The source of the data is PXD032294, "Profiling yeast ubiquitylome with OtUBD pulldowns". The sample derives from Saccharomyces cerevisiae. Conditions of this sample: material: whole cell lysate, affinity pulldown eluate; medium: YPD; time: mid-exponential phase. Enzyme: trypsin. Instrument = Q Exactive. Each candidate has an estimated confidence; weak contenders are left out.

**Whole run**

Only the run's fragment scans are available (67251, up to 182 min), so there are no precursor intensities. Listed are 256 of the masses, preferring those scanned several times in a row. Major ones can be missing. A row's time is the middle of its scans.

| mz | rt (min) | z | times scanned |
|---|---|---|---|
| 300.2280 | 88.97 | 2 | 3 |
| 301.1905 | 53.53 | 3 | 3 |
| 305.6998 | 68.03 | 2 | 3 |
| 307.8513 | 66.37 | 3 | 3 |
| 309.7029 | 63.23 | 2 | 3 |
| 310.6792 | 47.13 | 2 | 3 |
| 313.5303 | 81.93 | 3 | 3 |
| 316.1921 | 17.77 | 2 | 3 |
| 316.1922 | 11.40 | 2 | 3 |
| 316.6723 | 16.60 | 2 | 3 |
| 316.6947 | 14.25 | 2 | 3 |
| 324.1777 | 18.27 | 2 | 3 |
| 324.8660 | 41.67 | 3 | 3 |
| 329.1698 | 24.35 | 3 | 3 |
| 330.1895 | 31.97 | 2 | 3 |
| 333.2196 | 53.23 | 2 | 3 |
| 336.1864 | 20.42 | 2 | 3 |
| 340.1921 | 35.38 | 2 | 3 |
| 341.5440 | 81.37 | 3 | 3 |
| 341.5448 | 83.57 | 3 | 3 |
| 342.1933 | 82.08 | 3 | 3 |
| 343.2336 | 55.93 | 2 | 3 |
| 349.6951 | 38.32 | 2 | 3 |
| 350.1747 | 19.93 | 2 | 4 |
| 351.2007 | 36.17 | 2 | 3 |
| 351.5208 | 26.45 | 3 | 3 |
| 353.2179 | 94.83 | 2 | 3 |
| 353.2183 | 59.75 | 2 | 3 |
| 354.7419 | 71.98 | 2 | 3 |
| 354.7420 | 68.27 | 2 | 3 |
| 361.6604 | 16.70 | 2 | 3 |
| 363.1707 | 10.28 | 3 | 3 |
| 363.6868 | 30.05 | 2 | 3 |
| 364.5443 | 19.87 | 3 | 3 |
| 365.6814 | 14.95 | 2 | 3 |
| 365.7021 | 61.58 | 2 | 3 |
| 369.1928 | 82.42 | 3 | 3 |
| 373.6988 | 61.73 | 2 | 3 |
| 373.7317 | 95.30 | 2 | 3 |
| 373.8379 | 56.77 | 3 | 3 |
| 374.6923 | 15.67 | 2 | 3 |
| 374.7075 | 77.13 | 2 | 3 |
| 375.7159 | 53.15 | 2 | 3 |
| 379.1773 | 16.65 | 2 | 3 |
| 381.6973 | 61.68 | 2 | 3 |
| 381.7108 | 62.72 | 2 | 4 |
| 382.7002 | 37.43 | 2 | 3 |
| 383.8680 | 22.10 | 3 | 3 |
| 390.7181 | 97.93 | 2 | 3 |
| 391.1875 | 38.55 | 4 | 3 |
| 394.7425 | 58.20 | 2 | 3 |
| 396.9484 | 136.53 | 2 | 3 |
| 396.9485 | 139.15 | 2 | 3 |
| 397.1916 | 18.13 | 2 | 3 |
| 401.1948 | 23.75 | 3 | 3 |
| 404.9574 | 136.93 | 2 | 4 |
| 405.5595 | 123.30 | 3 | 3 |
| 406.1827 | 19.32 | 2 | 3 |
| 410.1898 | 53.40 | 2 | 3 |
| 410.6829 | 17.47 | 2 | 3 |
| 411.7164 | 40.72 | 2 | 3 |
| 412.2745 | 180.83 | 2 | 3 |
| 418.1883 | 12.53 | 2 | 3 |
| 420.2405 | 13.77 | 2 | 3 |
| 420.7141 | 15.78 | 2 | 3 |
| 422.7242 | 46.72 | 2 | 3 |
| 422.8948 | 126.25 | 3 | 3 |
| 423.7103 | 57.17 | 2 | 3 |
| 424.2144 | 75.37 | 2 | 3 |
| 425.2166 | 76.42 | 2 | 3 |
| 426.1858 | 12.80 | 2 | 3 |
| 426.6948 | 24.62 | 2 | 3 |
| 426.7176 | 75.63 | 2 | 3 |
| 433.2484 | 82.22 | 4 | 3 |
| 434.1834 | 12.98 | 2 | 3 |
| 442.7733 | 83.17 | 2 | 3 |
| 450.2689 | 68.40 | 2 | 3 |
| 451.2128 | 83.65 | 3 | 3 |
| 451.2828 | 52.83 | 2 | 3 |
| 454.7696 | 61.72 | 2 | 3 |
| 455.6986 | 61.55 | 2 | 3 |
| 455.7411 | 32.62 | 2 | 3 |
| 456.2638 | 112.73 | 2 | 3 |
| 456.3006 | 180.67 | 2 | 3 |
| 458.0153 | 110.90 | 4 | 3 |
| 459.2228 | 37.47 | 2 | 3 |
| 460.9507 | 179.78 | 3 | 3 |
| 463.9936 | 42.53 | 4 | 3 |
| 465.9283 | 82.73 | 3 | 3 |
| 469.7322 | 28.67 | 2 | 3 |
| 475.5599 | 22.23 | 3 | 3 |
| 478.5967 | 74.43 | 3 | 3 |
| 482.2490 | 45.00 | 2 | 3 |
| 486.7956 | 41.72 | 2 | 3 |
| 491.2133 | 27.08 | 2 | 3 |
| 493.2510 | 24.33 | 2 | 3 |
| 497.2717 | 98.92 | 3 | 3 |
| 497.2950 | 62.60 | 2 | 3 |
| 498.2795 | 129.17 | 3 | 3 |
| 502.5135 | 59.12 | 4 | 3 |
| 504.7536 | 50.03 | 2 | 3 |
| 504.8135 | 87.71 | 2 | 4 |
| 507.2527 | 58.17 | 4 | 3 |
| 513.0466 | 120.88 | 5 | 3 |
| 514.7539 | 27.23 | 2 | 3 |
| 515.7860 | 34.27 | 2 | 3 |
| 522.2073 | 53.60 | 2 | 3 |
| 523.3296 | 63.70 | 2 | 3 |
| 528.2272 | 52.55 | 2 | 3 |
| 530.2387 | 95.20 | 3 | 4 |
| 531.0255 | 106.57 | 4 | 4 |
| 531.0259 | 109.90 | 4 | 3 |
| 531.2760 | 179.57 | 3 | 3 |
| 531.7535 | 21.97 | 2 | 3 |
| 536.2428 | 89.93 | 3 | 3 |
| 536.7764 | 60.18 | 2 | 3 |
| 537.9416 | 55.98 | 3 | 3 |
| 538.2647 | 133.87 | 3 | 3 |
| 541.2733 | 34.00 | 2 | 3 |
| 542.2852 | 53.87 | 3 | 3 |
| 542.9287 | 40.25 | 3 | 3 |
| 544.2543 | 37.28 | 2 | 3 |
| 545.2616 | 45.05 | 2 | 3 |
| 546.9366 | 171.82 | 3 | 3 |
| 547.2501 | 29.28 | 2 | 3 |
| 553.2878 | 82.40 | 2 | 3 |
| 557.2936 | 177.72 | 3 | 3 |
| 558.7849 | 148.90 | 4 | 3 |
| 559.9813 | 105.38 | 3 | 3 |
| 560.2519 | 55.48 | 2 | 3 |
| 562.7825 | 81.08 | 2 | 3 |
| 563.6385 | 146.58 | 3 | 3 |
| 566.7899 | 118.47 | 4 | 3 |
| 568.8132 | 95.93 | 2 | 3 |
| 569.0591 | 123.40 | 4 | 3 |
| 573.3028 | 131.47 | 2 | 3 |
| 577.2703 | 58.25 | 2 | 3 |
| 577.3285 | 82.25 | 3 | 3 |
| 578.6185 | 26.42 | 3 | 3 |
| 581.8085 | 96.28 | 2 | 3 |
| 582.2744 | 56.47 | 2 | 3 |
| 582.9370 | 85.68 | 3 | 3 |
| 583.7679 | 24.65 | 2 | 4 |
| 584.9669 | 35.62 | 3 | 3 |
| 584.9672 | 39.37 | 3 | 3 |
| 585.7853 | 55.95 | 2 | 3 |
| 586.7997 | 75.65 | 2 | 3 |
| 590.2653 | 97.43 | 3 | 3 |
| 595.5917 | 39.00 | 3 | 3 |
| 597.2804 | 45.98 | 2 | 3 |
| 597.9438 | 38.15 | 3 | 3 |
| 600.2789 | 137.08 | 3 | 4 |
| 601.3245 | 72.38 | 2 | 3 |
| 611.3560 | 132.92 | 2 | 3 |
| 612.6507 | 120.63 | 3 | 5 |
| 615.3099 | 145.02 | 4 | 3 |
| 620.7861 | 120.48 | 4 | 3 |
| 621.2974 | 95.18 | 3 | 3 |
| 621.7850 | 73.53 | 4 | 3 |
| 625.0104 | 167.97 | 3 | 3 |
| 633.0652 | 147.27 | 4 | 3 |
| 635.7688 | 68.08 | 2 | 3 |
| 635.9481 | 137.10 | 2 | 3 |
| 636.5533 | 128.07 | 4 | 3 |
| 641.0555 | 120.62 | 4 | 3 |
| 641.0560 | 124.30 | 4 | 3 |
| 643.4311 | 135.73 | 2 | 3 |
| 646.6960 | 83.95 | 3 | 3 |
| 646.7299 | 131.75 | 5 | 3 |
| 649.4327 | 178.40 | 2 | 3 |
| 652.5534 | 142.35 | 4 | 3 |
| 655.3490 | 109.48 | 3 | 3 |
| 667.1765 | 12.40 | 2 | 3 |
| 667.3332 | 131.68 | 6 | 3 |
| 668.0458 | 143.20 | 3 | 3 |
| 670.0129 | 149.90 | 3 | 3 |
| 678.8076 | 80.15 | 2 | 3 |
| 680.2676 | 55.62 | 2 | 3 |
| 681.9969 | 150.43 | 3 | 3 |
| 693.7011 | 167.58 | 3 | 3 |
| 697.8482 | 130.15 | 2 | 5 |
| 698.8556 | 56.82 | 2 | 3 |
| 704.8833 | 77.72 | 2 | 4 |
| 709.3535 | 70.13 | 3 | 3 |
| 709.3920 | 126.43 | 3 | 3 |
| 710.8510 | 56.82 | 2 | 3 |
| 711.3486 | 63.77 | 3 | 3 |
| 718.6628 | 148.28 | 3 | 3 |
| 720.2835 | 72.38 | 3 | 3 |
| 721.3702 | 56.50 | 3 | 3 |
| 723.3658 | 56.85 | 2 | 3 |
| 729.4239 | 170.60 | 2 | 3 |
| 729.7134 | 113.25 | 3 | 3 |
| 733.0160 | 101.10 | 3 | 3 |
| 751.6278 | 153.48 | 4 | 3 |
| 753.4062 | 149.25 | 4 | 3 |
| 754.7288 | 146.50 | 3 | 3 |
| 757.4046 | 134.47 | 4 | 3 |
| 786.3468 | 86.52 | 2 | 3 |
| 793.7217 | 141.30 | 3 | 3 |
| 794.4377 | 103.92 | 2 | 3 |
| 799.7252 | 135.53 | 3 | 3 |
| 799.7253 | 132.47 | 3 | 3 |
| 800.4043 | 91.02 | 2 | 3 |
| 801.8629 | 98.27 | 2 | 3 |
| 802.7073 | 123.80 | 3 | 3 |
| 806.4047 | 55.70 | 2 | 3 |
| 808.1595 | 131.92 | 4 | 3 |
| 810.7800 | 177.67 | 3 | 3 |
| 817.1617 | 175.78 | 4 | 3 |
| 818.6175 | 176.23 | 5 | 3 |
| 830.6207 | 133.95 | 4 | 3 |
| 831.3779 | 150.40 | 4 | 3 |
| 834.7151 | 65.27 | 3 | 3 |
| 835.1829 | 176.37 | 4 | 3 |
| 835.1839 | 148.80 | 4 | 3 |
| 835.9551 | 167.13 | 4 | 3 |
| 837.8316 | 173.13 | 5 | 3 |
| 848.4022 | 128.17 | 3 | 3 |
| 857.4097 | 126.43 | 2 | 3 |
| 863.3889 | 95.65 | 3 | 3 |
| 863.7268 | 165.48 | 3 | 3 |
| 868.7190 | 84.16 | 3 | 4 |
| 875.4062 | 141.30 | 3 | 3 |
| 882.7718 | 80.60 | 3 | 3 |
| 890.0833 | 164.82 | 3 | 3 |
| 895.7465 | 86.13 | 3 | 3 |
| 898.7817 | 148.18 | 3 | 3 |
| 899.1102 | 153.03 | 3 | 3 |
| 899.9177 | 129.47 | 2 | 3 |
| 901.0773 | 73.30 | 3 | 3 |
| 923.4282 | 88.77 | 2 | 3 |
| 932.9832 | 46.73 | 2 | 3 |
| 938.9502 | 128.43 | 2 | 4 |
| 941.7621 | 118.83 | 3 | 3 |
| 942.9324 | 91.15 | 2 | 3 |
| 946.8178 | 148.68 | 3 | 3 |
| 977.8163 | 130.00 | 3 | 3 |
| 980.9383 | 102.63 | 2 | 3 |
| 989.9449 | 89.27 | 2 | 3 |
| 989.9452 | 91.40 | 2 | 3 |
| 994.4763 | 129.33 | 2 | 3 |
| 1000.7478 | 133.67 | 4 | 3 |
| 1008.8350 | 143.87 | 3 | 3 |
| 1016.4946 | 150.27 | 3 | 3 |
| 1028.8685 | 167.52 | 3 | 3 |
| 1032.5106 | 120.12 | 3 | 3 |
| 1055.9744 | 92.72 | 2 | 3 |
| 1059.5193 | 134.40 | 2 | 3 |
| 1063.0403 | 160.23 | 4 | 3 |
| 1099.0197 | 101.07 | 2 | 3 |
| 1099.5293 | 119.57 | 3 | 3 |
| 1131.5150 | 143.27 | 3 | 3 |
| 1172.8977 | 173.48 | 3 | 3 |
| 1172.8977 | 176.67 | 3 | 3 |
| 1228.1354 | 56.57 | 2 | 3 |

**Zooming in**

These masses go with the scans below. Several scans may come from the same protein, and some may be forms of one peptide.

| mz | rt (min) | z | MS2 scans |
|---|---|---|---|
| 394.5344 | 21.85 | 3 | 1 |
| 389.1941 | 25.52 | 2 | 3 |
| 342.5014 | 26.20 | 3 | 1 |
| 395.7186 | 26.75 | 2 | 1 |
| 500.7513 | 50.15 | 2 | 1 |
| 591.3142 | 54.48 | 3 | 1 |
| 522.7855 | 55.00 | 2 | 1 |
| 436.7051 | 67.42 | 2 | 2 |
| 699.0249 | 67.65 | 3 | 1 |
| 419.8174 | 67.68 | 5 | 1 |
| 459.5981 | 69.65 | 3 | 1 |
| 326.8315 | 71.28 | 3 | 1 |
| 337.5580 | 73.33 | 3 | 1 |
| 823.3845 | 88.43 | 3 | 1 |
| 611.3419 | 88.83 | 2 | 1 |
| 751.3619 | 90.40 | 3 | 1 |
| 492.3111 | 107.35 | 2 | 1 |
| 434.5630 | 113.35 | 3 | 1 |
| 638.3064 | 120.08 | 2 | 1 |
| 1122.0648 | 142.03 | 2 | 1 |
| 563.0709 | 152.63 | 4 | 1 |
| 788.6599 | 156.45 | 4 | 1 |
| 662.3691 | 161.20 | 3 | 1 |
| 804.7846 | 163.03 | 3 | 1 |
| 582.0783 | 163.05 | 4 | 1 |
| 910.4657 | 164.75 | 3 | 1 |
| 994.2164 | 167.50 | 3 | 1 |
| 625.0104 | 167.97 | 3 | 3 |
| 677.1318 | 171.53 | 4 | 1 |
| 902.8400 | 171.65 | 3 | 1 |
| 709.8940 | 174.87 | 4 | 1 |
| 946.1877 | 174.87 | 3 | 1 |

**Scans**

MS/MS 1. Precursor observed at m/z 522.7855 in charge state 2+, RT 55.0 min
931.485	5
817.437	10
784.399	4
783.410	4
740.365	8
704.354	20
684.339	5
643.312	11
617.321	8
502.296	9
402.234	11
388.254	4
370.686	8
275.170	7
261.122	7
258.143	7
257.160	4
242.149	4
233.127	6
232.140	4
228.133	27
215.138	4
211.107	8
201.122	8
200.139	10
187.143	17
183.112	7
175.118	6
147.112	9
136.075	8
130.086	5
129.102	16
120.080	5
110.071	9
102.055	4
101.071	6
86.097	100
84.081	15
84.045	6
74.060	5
Call: INISN(+0.98)NLQK - high or INISNN(+0.98)LQK - very low
Same sequence; the site is what is uncertain.
Peaks accounted for under the best match: Imm-Q-NH3 at 84.045 | Imm-K-NH3 at 84.081 | Imm-L/I at 86.097 | Imm-Q at 101.071 | y1-H2O at 129.102 | y1-NH3 at 130.086 | y1 at 147.112 | internal-IS-H2O at 183.112 | a2 at 200.139 | internal-IS at 201.122 | b2-NH3 at 211.107 | b2 at 228.133 | internal-LQ at 242.149 | y2-H2O at 257.160 | y2-NH3 at 258.143 | y2 at 275.170 | y3 at 388.254 | y4 at 502.296 | y5 at 617.321 | y6 at 704.354 | y7 at 817.437 | y8 at 931.485

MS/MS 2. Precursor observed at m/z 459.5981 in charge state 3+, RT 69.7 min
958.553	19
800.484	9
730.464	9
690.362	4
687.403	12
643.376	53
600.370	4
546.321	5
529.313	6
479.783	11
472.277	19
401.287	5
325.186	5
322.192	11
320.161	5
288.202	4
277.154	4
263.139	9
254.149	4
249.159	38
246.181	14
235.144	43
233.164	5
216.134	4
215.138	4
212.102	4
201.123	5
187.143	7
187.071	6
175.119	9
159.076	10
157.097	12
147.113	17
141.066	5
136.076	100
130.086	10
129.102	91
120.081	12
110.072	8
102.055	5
Call: GVYVGTLSKPEVK - very high
Peaks accounted for: Imm-E at 102.055 | a2 at 129.102 | y1-NH3 at 130.086 | Imm-Y at 136.076 | internal-GT-H2O at 141.066 | y1 at 147.113 | b2 at 157.097 | internal-GT at 159.076 | internal-TL-CO at 187.143 | internal-LS at 201.123 | internal-TL at 215.138 | internal-SK at 216.134 | internal-VY-CO at 235.144 | y2 at 246.181 | internal-VY at 263.139 | b3 at 320.161 | y4 at 472.277 | y9++ at 479.783 | y10++ at 529.313 | y5 at 600.370 | y6 at 687.403 | y7 at 800.484 | y9 at 958.553

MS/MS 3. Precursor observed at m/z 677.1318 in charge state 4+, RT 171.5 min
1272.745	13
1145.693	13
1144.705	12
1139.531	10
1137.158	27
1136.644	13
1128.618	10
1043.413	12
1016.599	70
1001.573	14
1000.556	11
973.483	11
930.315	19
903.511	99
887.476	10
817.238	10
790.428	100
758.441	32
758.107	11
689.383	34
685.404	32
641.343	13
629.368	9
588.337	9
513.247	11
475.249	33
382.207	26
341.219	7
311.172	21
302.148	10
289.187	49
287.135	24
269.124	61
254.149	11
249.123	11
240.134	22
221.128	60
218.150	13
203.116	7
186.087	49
Call: NATFPGVQMKFVLQKLLTTIADAAK - very high
Peaks accounted for: b2 at 186.087 | y2 at 218.150 | internal-TF-CO at 221.128 | internal-TF at 249.123 | internal-PGV at 254.149 | b3-H2O at 269.124 | b3 at 287.135 | y3 at 289.187 | internal-FPG at 302.148 | internal-VLQ at 341.219 | internal-PGVQ at 382.207 | y5 at 475.249 | b5-H2O at 513.247 | y6 at 588.337 | internal-PGVQMK at 641.343 | y7 at 689.383 | y21+++ at 758.107 | y8 at 790.428 | y9 at 903.511 | b18-NH3++ at 1000.556 | y18-NH3++ at 1001.573 | y10 at 1016.599 | y21++ at 1136.644 | y11 at 1144.705 | y12 at 1272.745

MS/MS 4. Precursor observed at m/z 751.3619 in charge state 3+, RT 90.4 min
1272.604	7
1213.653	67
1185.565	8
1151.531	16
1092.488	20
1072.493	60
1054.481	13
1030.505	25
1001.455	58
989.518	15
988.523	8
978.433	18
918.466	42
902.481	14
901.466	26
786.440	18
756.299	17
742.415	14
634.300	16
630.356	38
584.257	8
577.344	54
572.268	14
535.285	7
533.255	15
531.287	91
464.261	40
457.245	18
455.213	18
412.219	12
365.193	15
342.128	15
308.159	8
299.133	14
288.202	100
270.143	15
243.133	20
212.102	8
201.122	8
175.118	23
Call: NLHVIPEDLENSEQTEQEK - high
Peaks accounted for: internal-PED at 342.128 | b3 at 365.193 | internal-IPED at 455.213 | b4 at 464.261 | y4 at 533.255 | b5 at 577.344 | internal-PEDLE at 584.257 | y5 at 634.300 | b8 at 918.466 | y8 at 978.433 | y9 at 1092.488

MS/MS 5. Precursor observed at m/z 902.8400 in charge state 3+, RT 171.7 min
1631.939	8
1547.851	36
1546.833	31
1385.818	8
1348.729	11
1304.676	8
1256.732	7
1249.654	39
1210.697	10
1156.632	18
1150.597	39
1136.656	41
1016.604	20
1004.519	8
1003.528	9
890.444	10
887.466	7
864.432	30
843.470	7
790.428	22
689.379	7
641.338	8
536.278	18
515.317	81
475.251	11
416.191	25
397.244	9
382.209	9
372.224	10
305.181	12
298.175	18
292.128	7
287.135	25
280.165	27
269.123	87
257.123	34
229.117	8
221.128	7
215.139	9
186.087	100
Call: NATFPGVQMKFVLQKLLTTIADAAK as its M+1 isotope - high
Peaks accounted for: b2 at 186.087 | b3-H2O at 269.123 | b3 at 287.135 | internal-PGVQ at 382.209 | b4-H2O at 416.191 | y5 at 475.251 | internal-PGVQMK at 641.338 | y7 at 689.379 | y8 at 790.428 | y10 at 1016.604 | y21++ at 1136.656

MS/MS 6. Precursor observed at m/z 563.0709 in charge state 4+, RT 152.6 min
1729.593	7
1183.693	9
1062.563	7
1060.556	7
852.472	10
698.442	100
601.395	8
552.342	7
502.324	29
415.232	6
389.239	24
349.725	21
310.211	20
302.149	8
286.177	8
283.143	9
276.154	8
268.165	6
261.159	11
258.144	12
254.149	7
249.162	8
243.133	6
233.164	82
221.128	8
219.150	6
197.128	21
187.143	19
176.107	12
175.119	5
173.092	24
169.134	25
Call: LFTAIMNFKKDEIPVLLEK - high
Peaks accounted for: internal-PV-CO at 169.134 | internal-TA at 173.092 | internal-PV at 197.128 | a2 at 233.164 | internal-EI at 243.133 | y2-H2O at 258.144 | b2 at 261.159 | internal-TAI-H2O at 268.165 | y2 at 276.154 | internal-TAI at 286.177 | internal-IPV at 310.211 | y6++ at 349.725 | y3 at 389.239 | b4-H2O at 415.232 | y4 at 502.324 | internal-PVLLE at 552.342 | y5 at 601.395 | y6 at 698.442 | y14++ at 852.472 | y10 at 1183.693

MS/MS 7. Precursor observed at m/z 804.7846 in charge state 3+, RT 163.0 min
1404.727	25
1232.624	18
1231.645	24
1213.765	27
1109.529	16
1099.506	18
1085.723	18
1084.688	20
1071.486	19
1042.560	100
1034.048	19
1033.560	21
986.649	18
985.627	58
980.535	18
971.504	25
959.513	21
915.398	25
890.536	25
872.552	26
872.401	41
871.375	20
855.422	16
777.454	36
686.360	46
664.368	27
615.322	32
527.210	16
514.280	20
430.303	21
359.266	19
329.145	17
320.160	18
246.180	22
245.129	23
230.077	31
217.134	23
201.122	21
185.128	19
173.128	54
Call: SLKPNDAESEKEVIDTILALVK - high
Peaks accounted for: a2 at 173.128 | b2 at 201.122 | y2 at 246.180 | y3 at 359.266 | y4 at 430.303 | internal-PNDAE at 527.210 | b8 at 855.422 | y8 at 872.552 | y9 at 985.627 | y19-H2O++ at 1033.560 | y19-NH3++ at 1034.048 | y19++ at 1042.560 | b10 at 1071.486 | y10 at 1084.688

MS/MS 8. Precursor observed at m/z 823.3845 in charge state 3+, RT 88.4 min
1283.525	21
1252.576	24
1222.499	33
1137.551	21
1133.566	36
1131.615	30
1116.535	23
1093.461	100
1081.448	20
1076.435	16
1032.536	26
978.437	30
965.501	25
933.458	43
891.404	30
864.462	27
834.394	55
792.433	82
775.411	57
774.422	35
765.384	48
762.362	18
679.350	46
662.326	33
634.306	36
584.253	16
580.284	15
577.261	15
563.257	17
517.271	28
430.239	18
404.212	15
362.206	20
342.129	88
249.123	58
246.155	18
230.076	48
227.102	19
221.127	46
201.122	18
Call: QSNLHVIPEDLEN(+0.98)SEQTEQEK - very high
Peaks accounted for: internal-PE at 227.102 | internal-PED at 342.129 | y3 at 404.212 | b5-NH3 at 563.257 | b5 at 580.284 | internal-PEDLE at 584.253 | y5 at 634.306 | b6-NH3 at 662.326 | b6 at 679.350 | y6 at 762.362 | b7-H2O at 774.422 | b7-NH3 at 775.411 | b7 at 792.433 | y7 at 891.404 | y8 at 978.437 | y9-NH3 at 1076.435 | y9 at 1093.461 | b10-NH3 at 1116.535 | b10 at 1133.566 | y10 at 1222.499

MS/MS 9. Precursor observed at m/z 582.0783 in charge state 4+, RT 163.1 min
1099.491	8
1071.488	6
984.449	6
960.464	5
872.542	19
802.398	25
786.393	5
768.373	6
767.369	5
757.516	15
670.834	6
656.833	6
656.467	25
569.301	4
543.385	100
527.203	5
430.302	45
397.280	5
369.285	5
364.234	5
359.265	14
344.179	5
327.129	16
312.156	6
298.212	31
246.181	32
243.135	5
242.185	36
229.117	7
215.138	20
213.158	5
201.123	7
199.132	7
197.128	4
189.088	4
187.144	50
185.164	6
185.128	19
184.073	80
Compared with scan 7, this peptide measures about 87.05 Da lighter. Recurring here: that scan's y2, y3, y4 and y8.
Call: LKPNDAESEKEVIDTILALVK - very high
Peaks accounted for: internal-LA at 185.128 | internal-VI-CO at 185.164 | internal-TI-CO at 187.144 | internal-TI-H2O at 197.128 | internal-EV-CO at 201.123 | internal-VI at 213.158 | internal-TI at 215.138 | internal-EV at 229.117 | b2 at 242.185 | y2 at 246.181 | internal-ILA at 298.212 | internal-PND at 327.129 | y3 at 359.265 | internal-LALV at 397.280 | y4 at 430.302 | y5 at 543.385 | y6 at 656.467 | b12++ at 670.834 | y7 at 757.516 | y8 at 872.542

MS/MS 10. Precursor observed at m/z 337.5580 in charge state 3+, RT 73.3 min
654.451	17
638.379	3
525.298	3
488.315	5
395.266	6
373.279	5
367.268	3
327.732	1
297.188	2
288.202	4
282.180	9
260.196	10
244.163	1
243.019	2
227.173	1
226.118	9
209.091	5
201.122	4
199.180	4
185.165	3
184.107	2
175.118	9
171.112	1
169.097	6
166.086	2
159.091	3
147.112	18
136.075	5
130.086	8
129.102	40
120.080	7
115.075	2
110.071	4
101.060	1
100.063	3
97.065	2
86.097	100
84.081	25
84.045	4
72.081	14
Call: LDKPAIILK - very high
Peaks accounted for: Imm-K-NH3 at 84.081 | Imm-L/I at 86.097 | y1-H2O at 129.102 | y1-NH3 at 130.086 | y1 at 147.112 | internal-PA at 169.097 | internal-II-CO at 199.180 | a2 at 201.122 | internal-II at 227.173 | y2 at 260.196 | internal-PAI at 282.180 | internal-KPA at 297.188 | y6++ at 327.732 | y3 at 373.279 | internal-PAII at 395.266 | b5 at 525.298 | b6 at 638.379 | y6 at 654.451

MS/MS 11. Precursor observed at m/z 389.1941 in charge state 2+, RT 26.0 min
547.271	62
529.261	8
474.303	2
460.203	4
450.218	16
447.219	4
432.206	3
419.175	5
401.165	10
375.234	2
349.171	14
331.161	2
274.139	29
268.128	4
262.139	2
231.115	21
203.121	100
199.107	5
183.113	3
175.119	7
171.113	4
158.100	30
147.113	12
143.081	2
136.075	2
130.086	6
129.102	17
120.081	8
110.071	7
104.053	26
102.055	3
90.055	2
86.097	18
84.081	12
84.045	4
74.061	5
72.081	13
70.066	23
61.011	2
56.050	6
Call: MVPTSDK - very high
Peaks accounted for: Imm-P at 70.066 | Imm-V at 72.081 | Imm-T at 74.061 | Imm-K-NH3 at 84.081 | Imm-M at 104.053 | y1-H2O at 129.102 | y1-NH3 at 130.086 | y1 at 147.113 | internal-PT-CO at 171.113 | internal-PT at 199.107 | a2 at 203.121 | b2 at 231.115 | y2 at 262.139 | y5++ at 274.139 | y3-H2O at 331.161 | y3 at 349.171 | internal-PTSD at 401.165 | y4-H2O at 432.206 | y4 at 450.218 | y5-H2O at 529.261 | y5 at 547.271

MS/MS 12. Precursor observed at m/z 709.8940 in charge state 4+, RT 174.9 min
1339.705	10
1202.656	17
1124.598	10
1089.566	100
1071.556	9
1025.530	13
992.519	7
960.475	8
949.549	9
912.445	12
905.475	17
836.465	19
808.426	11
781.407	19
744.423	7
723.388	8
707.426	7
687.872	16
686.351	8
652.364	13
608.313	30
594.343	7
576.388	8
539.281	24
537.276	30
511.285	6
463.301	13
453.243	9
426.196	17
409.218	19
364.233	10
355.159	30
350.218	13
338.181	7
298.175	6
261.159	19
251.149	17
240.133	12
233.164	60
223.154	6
Call: FLPAADALLEMIVLHLPSPVTAQAYR - high
Peaks accounted for: internal-LH-CO at 223.154 | a2 at 233.164 | internal-PAA at 240.133 | internal-LH at 251.149 | b2 at 261.159 | internal-LPS at 298.175 | y2 at 338.181 | internal-VLH at 350.218 | internal-PAAD at 355.159 | internal-LHL at 364.233 | y3 at 409.218 | internal-PAADA at 426.196 | y8++ at 453.243 | internal-IVLH at 463.301 | y4 at 537.276 | internal-PAADAL at 539.281 | y5 at 608.313 | b7 at 686.351 | y7 at 808.426 | y8 at 905.475 | y9 at 992.519 | y10-H2O at 1071.556 | y10 at 1089.566 | y11 at 1202.656 | y12 at 1339.705

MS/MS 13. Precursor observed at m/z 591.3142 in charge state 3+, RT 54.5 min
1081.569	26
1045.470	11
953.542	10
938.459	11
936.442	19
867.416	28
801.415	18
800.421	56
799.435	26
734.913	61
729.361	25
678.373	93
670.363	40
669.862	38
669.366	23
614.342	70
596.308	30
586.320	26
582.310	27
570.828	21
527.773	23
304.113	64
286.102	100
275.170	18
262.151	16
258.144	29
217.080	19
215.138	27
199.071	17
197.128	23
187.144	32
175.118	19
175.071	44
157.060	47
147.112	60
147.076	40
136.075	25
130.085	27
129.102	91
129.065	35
Call: SSEIQSAIRPAGQATQK - very high
Peaks accounted for: internal-AG at 129.065 | y1-H2O at 129.102 | y1-NH3 at 130.085 | a2 at 147.076 | y1 at 147.112 | b2-H2O at 157.060 | b2 at 175.071 | internal-SE-H2O at 199.071 | internal-SE at 217.080 | y2-NH3 at 258.144 | y2 at 275.170 | b3-H2O at 286.102 | b3 at 304.113 | y11++ at 570.828 | y12++ at 614.342 | y13-H2O++ at 669.366 | y13-NH3++ at 669.862 | y13-NH3++ isotope at 670.363 | y13++ at 678.373 | y14++ at 734.913 | y15++ at 799.435 | y8 at 800.421

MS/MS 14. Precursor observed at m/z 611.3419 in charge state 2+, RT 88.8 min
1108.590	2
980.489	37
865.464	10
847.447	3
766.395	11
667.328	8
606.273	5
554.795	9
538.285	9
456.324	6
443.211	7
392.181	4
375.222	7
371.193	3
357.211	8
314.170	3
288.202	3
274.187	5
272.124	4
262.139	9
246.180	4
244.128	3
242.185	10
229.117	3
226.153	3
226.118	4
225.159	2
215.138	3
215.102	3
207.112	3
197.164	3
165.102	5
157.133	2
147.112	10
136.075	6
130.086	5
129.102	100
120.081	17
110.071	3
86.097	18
Call: LKDVVEYLDK - very high
Peaks accounted for: Imm-L/I at 86.097 | y1-H2O at 129.102 | y1-NH3 at 130.086 | Imm-Y at 136.075 | y1 at 147.112 | internal-DV at 215.102 | b2-NH3 at 225.159 | internal-VE at 229.117 | b2 at 242.185 | y2-H2O at 244.128 | y2 at 262.139 | internal-DVV at 314.170 | b3 at 357.211 | y3 at 375.222 | internal-VEY at 392.181 | internal-DVVE at 443.211 | y4 at 538.285 | y9++ at 554.795 | y5 at 667.328 | y6 at 766.395 | b7 at 847.447 | y7 at 865.464 | y8 at 980.489 | y9 at 1108.590

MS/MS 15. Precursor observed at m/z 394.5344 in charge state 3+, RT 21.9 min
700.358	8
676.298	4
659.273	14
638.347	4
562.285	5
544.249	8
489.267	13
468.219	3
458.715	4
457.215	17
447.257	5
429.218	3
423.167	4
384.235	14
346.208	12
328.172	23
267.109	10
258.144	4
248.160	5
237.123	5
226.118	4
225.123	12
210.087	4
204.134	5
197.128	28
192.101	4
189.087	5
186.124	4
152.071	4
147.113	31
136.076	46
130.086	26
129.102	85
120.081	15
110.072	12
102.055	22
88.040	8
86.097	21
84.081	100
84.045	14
Call: RGNESDKFTK - very high
Peaks accounted for: Imm-E-H2O at 84.045 | Imm-K-NH3 at 84.081 | Imm-D at 88.040 | Imm-E at 102.055 | Imm-F at 120.081 | y1-H2O at 129.102 | y1-NH3 at 130.086 | y1 at 147.113 | y2 at 248.160 | b3 at 328.172 | a4 at 429.218 | b4 at 457.215 | b8-H2O++ at 458.715 | b5 at 544.249 | y5 at 638.347 | b6 at 659.273

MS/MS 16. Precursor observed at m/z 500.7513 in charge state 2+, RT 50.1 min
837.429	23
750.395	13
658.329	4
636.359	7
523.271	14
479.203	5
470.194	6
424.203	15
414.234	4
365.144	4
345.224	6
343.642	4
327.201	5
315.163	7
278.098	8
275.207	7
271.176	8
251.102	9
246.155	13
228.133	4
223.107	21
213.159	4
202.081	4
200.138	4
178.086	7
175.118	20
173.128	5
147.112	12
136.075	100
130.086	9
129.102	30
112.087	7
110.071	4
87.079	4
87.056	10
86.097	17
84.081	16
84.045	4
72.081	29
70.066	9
Call: YSNLVC(+45.99)KK - very high
Peaks accounted for: Imm-V at 72.081 | Imm-K-NH3 at 84.081 | Imm-L/I at 86.097 | Imm-N at 87.056 | y1-H2O at 129.102 | y1-NH3 at 130.086 | Imm-Y at 136.075 | y1 at 147.112 | internal-NL-CO at 200.138 | internal-SN at 202.081 | internal-LV at 213.159 | a2 at 223.107 | internal-NL at 228.133 | b2 at 251.102 | y2 at 275.207 | internal-C(+45.99)K at 278.098 | internal-SNL at 315.163 | internal-NLV at 327.201 | b3 at 365.144 | internal-SNLV at 414.234 | y3 at 424.203 | y4 at 523.271 | y5 at 636.359 | y6 at 750.395 | y7 at 837.429

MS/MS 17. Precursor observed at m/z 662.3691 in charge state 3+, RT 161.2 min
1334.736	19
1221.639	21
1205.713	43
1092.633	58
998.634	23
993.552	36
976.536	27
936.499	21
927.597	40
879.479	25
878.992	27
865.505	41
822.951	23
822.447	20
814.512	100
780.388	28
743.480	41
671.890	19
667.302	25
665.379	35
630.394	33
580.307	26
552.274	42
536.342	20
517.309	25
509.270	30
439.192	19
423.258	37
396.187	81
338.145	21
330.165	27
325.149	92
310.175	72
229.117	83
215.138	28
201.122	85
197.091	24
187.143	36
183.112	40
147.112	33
Call: IDITAEHLVQSIELLYK - very high
Peaks accounted for: y1 at 147.112 | internal-IT-CO at 187.143 | a2 at 201.122 | internal-IT at 215.138 | b2 at 229.117 | y2 at 310.175 | internal-DIT at 330.165 | internal-AEH at 338.145 | y3 at 423.258 | internal-TAEH at 439.192 | y4 at 536.342 | y5 at 665.379 | y11++ at 671.890 | b7 at 780.388 | y14++ at 822.447 | y14++ isotope at 822.951 | y7 at 865.505 | y15++ at 878.992 | y16++ at 936.499 | y8-NH3 at 976.536 | y8 at 993.552 | y9 at 1092.633 | y10 at 1205.713

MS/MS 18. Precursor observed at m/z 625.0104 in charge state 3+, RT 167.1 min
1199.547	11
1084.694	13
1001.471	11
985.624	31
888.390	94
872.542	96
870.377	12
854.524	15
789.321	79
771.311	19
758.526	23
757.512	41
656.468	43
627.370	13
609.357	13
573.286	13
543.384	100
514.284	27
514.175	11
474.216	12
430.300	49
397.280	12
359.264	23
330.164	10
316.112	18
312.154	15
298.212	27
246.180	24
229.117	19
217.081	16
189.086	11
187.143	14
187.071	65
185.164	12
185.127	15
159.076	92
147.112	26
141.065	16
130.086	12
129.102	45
Against scan 9, the neutral mass is about 452.27 Da lighter. Recurring here: that scan's y2, y3, y4, y5, y6, y7 and y8.
Call: DAESEKEVIDTILALVK - very high
Peaks accounted for: y1-H2O at 129.102 | y1-NH3 at 130.086 | y1 at 147.112 | a2 at 159.076 | internal-LA at 185.127 | b2 at 187.071 | internal-ES-CO at 189.086 | internal-ES at 217.081 | internal-EV at 229.117 | y2 at 246.180 | internal-ILA at 298.212 | internal-IDT-H2O at 312.154 | b3 at 316.112 | internal-IDT at 330.164 | y3 at 359.264 | internal-LALV at 397.280 | y4 at 430.300 | internal-ESEK at 474.216 | b5-H2O at 514.175 | y5 at 543.384 | y6 at 656.468 | y7 at 757.512 | b7-H2O at 771.311 | b7 at 789.321 | y8-H2O at 854.524 | b8-H2O at 870.377 | y8 at 872.542 | b8 at 888.390 | y9 at 985.624 | b9 at 1001.471 | y10 at 1084.694 | b11-H2O at 1199.547

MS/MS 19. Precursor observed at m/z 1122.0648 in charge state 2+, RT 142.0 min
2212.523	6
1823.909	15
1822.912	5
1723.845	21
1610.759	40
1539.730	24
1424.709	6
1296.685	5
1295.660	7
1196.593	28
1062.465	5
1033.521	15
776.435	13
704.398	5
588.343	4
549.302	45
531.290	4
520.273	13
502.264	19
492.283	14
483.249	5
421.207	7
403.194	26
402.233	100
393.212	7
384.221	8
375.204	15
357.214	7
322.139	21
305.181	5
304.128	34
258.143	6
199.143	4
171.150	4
Call: YGTVVIADEVYQENIFPGTK - very high
Peaks accounted for: internal-VV-CO at 171.150 | internal-VV at 199.143 | internal-GTV at 258.143 | b3-H2O at 304.128 | y3 at 305.181 | b3 at 322.139 | internal-GTVV at 357.214 | internal-NIF at 375.204 | y4-H2O at 384.221 | a4 at 393.212 | y4 at 402.233 | b4-H2O at 403.194 | b4 at 421.207 | a5 at 492.283 | b5-H2O at 502.264 | b5 at 520.273 | y5-H2O at 531.290 | y5 at 549.302 | b7 at 704.398 | y7 at 776.435 | y9 at 1033.521 | y10 at 1196.593 | y11 at 1295.660 | y12 at 1424.709 | y13 at 1539.730 | y14 at 1610.759 | y15 at 1723.845 | y16 at 1822.912

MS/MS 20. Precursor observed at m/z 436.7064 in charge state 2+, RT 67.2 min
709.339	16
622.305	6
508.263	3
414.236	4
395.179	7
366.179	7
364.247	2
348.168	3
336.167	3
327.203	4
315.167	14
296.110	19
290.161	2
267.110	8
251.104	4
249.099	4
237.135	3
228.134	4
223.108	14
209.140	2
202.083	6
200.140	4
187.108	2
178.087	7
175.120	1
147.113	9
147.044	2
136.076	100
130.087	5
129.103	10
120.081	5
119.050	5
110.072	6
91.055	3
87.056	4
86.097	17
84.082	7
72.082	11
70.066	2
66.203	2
Compared with scan 16, the neutral mass is about 128.09 Da lighter. Recurring here: that scan's b2 and y1. Moved by the same mass: that scan's y3 to 296.110 (y2 here), y4 to 395.179 (y3 here), y5 to 508.263 (y4 here), y6 to 622.305 (y5 here), y7 to 709.339 (y6 here).
Call: YSNLVC(+45.99)K - high
Peaks accounted for: Imm-V at 72.082 | Imm-K-NH3 at 84.082 | Imm-L/I at 86.097 | Imm-N at 87.056 | y1-H2O at 129.103 | y1-NH3 at 130.087 | Imm-Y at 136.076 | y1 at 147.113 | internal-NL-CO at 200.140 | internal-SN at 202.083 | a2 at 223.108 | internal-NL at 228.134 | b2 at 251.104 | y2 at 296.110 | internal-SNL at 315.167 | internal-NLV at 327.203 | y3 at 395.179 | internal-SNLV at 414.236 | y4 at 508.263 | y5 at 622.305 | y6 at 709.339

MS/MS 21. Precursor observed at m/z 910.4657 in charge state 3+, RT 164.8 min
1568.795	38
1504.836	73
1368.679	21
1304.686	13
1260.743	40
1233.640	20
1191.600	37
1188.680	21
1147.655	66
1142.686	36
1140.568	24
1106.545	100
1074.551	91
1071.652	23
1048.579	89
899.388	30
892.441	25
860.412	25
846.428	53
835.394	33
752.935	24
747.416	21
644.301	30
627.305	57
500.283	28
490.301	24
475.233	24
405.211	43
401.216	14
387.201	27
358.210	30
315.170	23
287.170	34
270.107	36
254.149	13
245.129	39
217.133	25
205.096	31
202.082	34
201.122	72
Call: TVFGLPGDFNLSLLDKIYEVEGM(+15.99)R - high
Peaks accounted for: b2 at 201.122 | internal-PGD at 270.107 | b4-H2O at 387.201 | b4 at 405.211 | b5-H2O at 500.283 | internal-PGDFNL at 644.301 | y7-CH4SO at 835.394 | y7 at 899.388 | y19-CH4SO++ at 1074.551 | y19++ at 1106.545 | y9 at 1140.568 | y21++ at 1191.600 | y11-CH4SO at 1304.686 | y11 at 1368.679 | y13 at 1568.795

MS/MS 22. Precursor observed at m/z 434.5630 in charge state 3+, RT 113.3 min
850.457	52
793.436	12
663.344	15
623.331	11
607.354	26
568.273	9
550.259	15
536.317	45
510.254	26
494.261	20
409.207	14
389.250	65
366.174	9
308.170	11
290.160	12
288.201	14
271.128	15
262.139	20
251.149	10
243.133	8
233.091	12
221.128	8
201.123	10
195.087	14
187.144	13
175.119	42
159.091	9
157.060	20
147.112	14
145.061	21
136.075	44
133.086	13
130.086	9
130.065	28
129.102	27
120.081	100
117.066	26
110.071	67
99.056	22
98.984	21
Call: GSGLHGWAFTIR - very high
Peaks accounted for: Imm-H at 110.071 | a2 at 117.066 | Imm-F at 120.081 | b2 at 145.061 | Imm-W at 159.091 | y1 at 175.119 | internal-HG at 195.087 | internal-LH at 251.149 | y2 at 288.201 | internal-GLH at 308.170 | y3 at 389.250 | y8++ at 494.261 | y4 at 536.317 | y5 at 607.354 | y6 at 793.436 | y7 at 850.457

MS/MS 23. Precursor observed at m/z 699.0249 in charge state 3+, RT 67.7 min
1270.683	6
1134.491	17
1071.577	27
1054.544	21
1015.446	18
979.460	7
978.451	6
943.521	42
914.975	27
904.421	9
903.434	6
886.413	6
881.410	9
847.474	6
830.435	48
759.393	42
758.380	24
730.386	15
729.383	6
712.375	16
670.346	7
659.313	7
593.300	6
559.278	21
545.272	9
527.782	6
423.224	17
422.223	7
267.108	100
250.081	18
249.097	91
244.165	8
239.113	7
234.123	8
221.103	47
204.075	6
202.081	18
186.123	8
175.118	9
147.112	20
Call: EHPGKFDNVQLASLHSTSK - high
Peaks accounted for: y1 at 147.112 | internal-GK at 186.123 | a2 at 239.113 | b2-H2O at 249.097 | b2 at 267.108 | y4 at 422.223 | y10-NH3++ at 527.782 | internal-PGKFD at 545.272 | y5 at 559.278 | internal-PGKFDN at 659.313 | y7 at 759.393 | y8 at 830.435 | y17++ at 914.975 | y9 at 943.521 | y10-NH3 at 1054.544 | y10 at 1071.577

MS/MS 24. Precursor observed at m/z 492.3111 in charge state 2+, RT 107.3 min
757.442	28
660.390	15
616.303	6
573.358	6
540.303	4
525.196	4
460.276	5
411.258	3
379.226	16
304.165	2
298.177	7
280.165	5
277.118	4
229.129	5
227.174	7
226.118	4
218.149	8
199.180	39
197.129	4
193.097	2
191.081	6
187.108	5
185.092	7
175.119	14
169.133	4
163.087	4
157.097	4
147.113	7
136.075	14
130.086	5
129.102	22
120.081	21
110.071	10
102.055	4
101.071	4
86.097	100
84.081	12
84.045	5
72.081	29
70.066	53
Call: LIPSILEAK - very high
Peaks accounted for: Imm-P at 70.066 | Imm-E-H2O at 84.045 | Imm-K-NH3 at 84.081 | Imm-L/I at 86.097 | Imm-E at 102.055 | y1-H2O at 129.102 | y1-NH3 at 130.086 | y1 at 147.113 | internal-PS-CO at 157.097 | internal-PS at 185.092 | a2 at 199.180 | y2 at 218.149 | b2 at 227.174 | internal-IPS-H2O at 280.165 | internal-IPS at 298.177 | y7++ at 379.226 | b4 at 411.258 | y4 at 460.276 | internal-PSILE at 540.303 | y5 at 573.358 | y6 at 660.390 | y7 at 757.442

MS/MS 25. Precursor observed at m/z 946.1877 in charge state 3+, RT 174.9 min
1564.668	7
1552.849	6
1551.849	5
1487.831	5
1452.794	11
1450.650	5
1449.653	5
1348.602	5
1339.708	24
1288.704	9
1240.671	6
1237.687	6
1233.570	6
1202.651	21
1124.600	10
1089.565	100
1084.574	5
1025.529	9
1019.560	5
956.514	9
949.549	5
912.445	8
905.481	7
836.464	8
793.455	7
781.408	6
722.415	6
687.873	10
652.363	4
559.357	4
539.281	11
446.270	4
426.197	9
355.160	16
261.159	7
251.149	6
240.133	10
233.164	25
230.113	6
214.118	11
Same neutral mass as scan 12, at another charge and at about the same time. Recurring here: that scan's b2, y8, y10, y11 and y12.
Call: FLPAADALLEMIVLHLPSPVTAQAYR - high
Peaks accounted for: a2 at 233.164 | internal-PAA at 240.133 | internal-LH at 251.149 | b2 at 261.159 | internal-PAAD at 355.160 | internal-PAADA at 426.197 | internal-PAADAL at 539.281 | y8 at 905.481 | y18++ at 1019.560 | y10 at 1089.565 | y11 at 1202.651 | y24++ at 1288.704 | y12 at 1339.708 | y13 at 1452.794 | y14 at 1551.849 | y14 isotope at 1552.849

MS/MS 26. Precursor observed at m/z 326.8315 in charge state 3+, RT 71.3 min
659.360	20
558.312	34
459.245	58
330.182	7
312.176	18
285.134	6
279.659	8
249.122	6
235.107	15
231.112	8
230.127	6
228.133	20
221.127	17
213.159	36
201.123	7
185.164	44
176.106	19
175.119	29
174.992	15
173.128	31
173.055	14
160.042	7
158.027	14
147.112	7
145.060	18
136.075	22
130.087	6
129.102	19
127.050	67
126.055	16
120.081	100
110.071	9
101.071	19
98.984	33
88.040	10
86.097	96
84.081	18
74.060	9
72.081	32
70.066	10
Call: GDFTVFHR - very high
Peaks accounted for: Imm-V at 72.081 | Imm-T at 74.060 | Imm-D at 88.040 | Imm-H at 110.071 | Imm-F at 120.081 | a2 at 145.060 | b2 at 173.055 | y1 at 175.119 | y3++ at 230.127 | y4++ at 279.659 | y2 at 312.176 | y5++ at 330.182 | y3 at 459.245 | y4 at 558.312 | y5 at 659.360

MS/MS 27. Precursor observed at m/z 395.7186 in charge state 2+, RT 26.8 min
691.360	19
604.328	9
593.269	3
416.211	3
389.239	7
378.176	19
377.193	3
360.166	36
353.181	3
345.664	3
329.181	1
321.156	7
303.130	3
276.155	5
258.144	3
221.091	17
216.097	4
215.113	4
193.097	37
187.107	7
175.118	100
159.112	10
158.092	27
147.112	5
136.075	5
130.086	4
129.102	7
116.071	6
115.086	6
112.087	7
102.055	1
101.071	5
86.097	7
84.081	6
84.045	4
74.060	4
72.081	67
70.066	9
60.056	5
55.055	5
Call: VSSQLEK - very high
Peaks accounted for: Imm-V at 72.081 | Imm-E-H2O at 84.045 | Imm-K-NH3 at 84.081 | Imm-L/I at 86.097 | Imm-Q at 101.071 | Imm-E at 102.055 | y1-H2O at 129.102 | y1-NH3 at 130.086 | y1 at 147.112 | a2 at 159.112 | b2 at 187.107 | y2-H2O at 258.144 | y2 at 276.155 | internal-SSQ at 303.130 | internal-SQL at 329.181 | y3 at 389.239 | internal-SSQL at 416.211 | y5 at 604.328 | y6 at 691.360

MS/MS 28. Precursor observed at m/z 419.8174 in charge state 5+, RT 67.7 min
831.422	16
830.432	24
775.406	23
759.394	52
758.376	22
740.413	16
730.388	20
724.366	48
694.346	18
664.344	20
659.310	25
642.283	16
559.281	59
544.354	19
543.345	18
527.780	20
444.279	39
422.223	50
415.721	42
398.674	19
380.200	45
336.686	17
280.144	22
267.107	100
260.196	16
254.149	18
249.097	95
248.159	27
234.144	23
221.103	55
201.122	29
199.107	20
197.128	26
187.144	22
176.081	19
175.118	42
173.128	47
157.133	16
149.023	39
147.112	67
Same neutral mass as scan 23, in a different charge state and at about the same time. Shared peaks include scan 23's b2, y1, y4, y5, y7 and y8.
Call: EHPGKFDNVQLASLHSTSK - high
Peaks accounted for: y1 at 147.112 | internal-SL-CO at 173.128 | internal-SL at 201.122 | y2 at 234.144 | b2-H2O at 249.097 | b2 at 267.107 | y5++ at 280.144 | y6++ at 336.686 | y7++ at 380.200 | y8++ at 415.721 | y4 at 422.223 | y10-NH3++ at 527.780 | y5 at 559.281 | internal-PGKFDN at 659.310 | y7 at 759.394 | y8 at 830.432

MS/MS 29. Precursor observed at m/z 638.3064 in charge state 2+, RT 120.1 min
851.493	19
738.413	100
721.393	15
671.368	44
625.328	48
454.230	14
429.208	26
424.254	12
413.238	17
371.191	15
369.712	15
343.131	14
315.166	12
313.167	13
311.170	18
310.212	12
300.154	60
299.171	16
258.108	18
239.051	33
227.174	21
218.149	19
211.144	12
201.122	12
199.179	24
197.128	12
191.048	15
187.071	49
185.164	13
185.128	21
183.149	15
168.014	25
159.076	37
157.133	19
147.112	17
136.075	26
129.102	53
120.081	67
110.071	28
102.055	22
Call: DAKNPVILADAC(+45.99) - very high
Peaks accounted for: a2 at 159.076 | y1 at 168.014 | b2 at 187.071 | y2 at 239.051 | internal-ADA at 258.108 | internal-LAD at 300.154 | internal-PVI at 310.212 | internal-NPV at 311.170 | b6++ at 313.167 | b3 at 315.166 | b7++ at 369.712 | internal-LADA at 371.191 | internal-ILAD at 413.238 | internal-NPVI at 424.254 | b4 at 429.208 | b6 at 625.328 | b7-NH3 at 721.393 | b7 at 738.413 | b8 at 851.493

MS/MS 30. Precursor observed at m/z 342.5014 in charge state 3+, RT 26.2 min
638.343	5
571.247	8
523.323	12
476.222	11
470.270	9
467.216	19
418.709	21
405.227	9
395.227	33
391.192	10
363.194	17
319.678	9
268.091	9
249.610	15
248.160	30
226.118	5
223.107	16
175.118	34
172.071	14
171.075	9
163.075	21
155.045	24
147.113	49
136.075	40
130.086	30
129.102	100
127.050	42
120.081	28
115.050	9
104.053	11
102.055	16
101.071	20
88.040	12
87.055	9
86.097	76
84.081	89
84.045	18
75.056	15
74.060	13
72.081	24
Compared with scan 15, this peptide measures about 156.10 Da lighter. Recurring here: that scan's y1, y2 and y5. Shifted by that mass: that scan's b3 to 172.071 (b2 here).
Call: GNESDKFTK - very high
Peaks accounted for: y1++ at 74.060 | Imm-E-H2O at 84.045 | Imm-K-NH3 at 84.081 | Imm-N at 87.055 | Imm-D at 88.040 | Imm-E at 102.055 | Imm-F at 120.081 | y1-H2O at 129.102 | y1-NH3 at 130.086 | y1 at 147.113 | b2-NH3 at 155.045 | b2 at 172.071 | y2 at 248.160 | y5++ at 319.678 | y6++ at 363.194 | y3 at 395.227 | y7-H2O++ at 418.709 | y8-NH3++ at 476.222 | y4 at 523.323 | y5 at 638.343

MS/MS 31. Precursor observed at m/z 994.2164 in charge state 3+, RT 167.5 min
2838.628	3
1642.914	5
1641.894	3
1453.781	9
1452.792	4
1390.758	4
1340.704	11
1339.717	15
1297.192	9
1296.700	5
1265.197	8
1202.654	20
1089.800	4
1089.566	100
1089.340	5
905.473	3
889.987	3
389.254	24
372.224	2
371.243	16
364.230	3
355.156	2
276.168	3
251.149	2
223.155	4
Compared with scan 12, the neutral mass is about 144.08 Da heavier. The peaks in common include that scan's y8, y10, y11 and y12.
Call: KFLPAADALLEM(+15.99)IVLHLPSPVTAQAYR - high
Peaks accounted for: internal-LH-CO at 223.155 | internal-LH at 251.149 | b2 at 276.168 | b3-H2O at 371.243 | b3-NH3 at 372.224 | b3 at 389.254 | b16++ at 889.987 | y8 at 905.473 | y10 at 1089.566 | y11 at 1202.654 | y24++ at 1296.700 | y24++ isotope at 1297.192 | y12 at 1339.717 | y13 at 1452.792

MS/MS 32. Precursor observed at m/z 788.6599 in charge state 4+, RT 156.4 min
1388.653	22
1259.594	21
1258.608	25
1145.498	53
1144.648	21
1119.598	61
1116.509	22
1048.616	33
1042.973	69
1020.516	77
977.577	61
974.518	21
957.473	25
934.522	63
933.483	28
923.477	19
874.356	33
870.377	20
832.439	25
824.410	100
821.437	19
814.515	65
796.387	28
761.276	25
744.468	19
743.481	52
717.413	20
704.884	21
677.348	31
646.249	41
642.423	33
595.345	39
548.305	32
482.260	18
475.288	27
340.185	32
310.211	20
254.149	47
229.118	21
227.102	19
Call: none found

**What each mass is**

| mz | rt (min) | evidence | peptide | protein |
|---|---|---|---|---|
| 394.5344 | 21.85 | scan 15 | RGNESDKFTK | SAM3 |
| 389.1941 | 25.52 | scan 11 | MVPTSDK | EFT1 |
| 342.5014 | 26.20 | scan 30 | GNESDKFTK | SAM3 |
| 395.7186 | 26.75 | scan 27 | VSSQLEK | NOP58 |
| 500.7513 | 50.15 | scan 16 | YSNLVC(+45.99)KK | RPS18A |
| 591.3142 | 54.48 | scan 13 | SSEIQSAIRPAGQATQK | RPL4A (or a close relative) |
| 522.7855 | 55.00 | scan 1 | INISN(+0.98)NLQK (site uncertain) | RPN8 |
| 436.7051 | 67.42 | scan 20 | YSNLVC(+45.99)K | RPS18A |
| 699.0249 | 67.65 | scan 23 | EHPGKFDNVQLASLHSTSK | ALT1 |
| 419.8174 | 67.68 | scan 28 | EHPGKFDNVQLASLHSTSK | ALT1 |
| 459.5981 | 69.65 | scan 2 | GVYVGTLSKPEVK | PDC1 |
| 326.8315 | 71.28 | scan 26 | GDFTVFHR | PDC1 (or a close relative) |
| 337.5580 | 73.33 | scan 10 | LDKPAIILK | RGP1 |
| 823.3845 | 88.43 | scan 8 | QSNLHVIPEDLEN(+0.98)SEQTEQEK | SAM3 |
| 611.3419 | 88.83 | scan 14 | LKDVVEYLDK | RPN8 |
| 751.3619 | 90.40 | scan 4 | NLHVIPEDLENSEQTEQEK | SAM3 |
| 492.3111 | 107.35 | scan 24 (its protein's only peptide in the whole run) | LIPSILEAK | ASH1 (rests on one peptide) |
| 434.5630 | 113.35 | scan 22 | GSGLHGWAFTIR | EFT1 |
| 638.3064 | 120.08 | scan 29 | DAKNPVILADAC(+45.99) | PDC1 (or a close relative) |
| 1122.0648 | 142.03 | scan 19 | YGTVVIADEVYQENIFPGTK | ALT1 |
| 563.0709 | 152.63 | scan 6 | LFTAIMNFKKDEIPVLLEK | EFT1 |
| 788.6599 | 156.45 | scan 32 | unassigned | - |
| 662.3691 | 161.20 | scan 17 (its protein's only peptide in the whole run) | IDITAEHLVQSIELLYK | TRM13 (rests on one peptide) |
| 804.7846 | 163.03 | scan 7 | SLKPNDAESEKEVIDTILALVK | PDC1 |
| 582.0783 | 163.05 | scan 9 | LKPNDAESEKEVIDTILALVK | PDC1 |
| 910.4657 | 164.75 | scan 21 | TVFGLPGDFNLSLLDKIYEVEGM(+15.99)R | PDC1 |
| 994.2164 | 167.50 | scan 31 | KFLPAADALLEM(+15.99)IVLHLPSPVTAQAYR | EFT1 |
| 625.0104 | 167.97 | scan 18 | DAESEKEVIDTILALVK | PDC1 |
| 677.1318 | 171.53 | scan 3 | NATFPGVQMKFVLQKLLTTIADAAK | PDC1 |
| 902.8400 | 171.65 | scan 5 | NATFPGVQMKFVLQKLLTTIADAAK as its M+1 isotope | PDC1 |
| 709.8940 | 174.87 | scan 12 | FLPAADALLEMIVLHLPSPVTAQAYR | EFT1 |
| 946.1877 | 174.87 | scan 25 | FLPAADALLEMIVLHLPSPVTAQAYR | EFT1 |

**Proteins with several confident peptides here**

- Scans 1 and 14: 2 peptides of 26S proteasome regulatory subunit RPN8 (RPN8, Q08723). These scans cover residues 204-213 and 255-263 of its 338 residues.
- Scans 2, 3, 5, 7, 9, 18, 21, 26 and 29: 8 peptides of Pyruvate decarboxylase isozyme 1 (PDC1, P06169). These scans cover residues 21-44, 120-127, 188-221, 261-273 and 318-342 of its 563 residues. 2 of the peptides could also come from a close relative.
- Scans 4, 8, 15 and 30: 4 peptides of S-adenosylmethionine permease SAM3 (SAM3, Q08986). These scans cover residues 6-15 and 43-63 of its 587 residues.
- Scans 6, 11, 12, 22, 25 and 31: 5 peptides of Elongation factor 2 (EFT1, P32324). These scans cover residues 212-223, 284-302, 326-352 and 385-391 of its 842 residues.
- Scans 16 and 20: 2 peptides of Small ribosomal subunit protein uS13A (RPS18A, P0CX55). These scans cover residues 42-49 of its 146 residues.
- Scans 19, 23 and 28: 2 peptides of Alanine aminotransferase, mitochondrial (ALT1, P52893). These scans cover residues 361-380 and 394-412 of its 592 residues.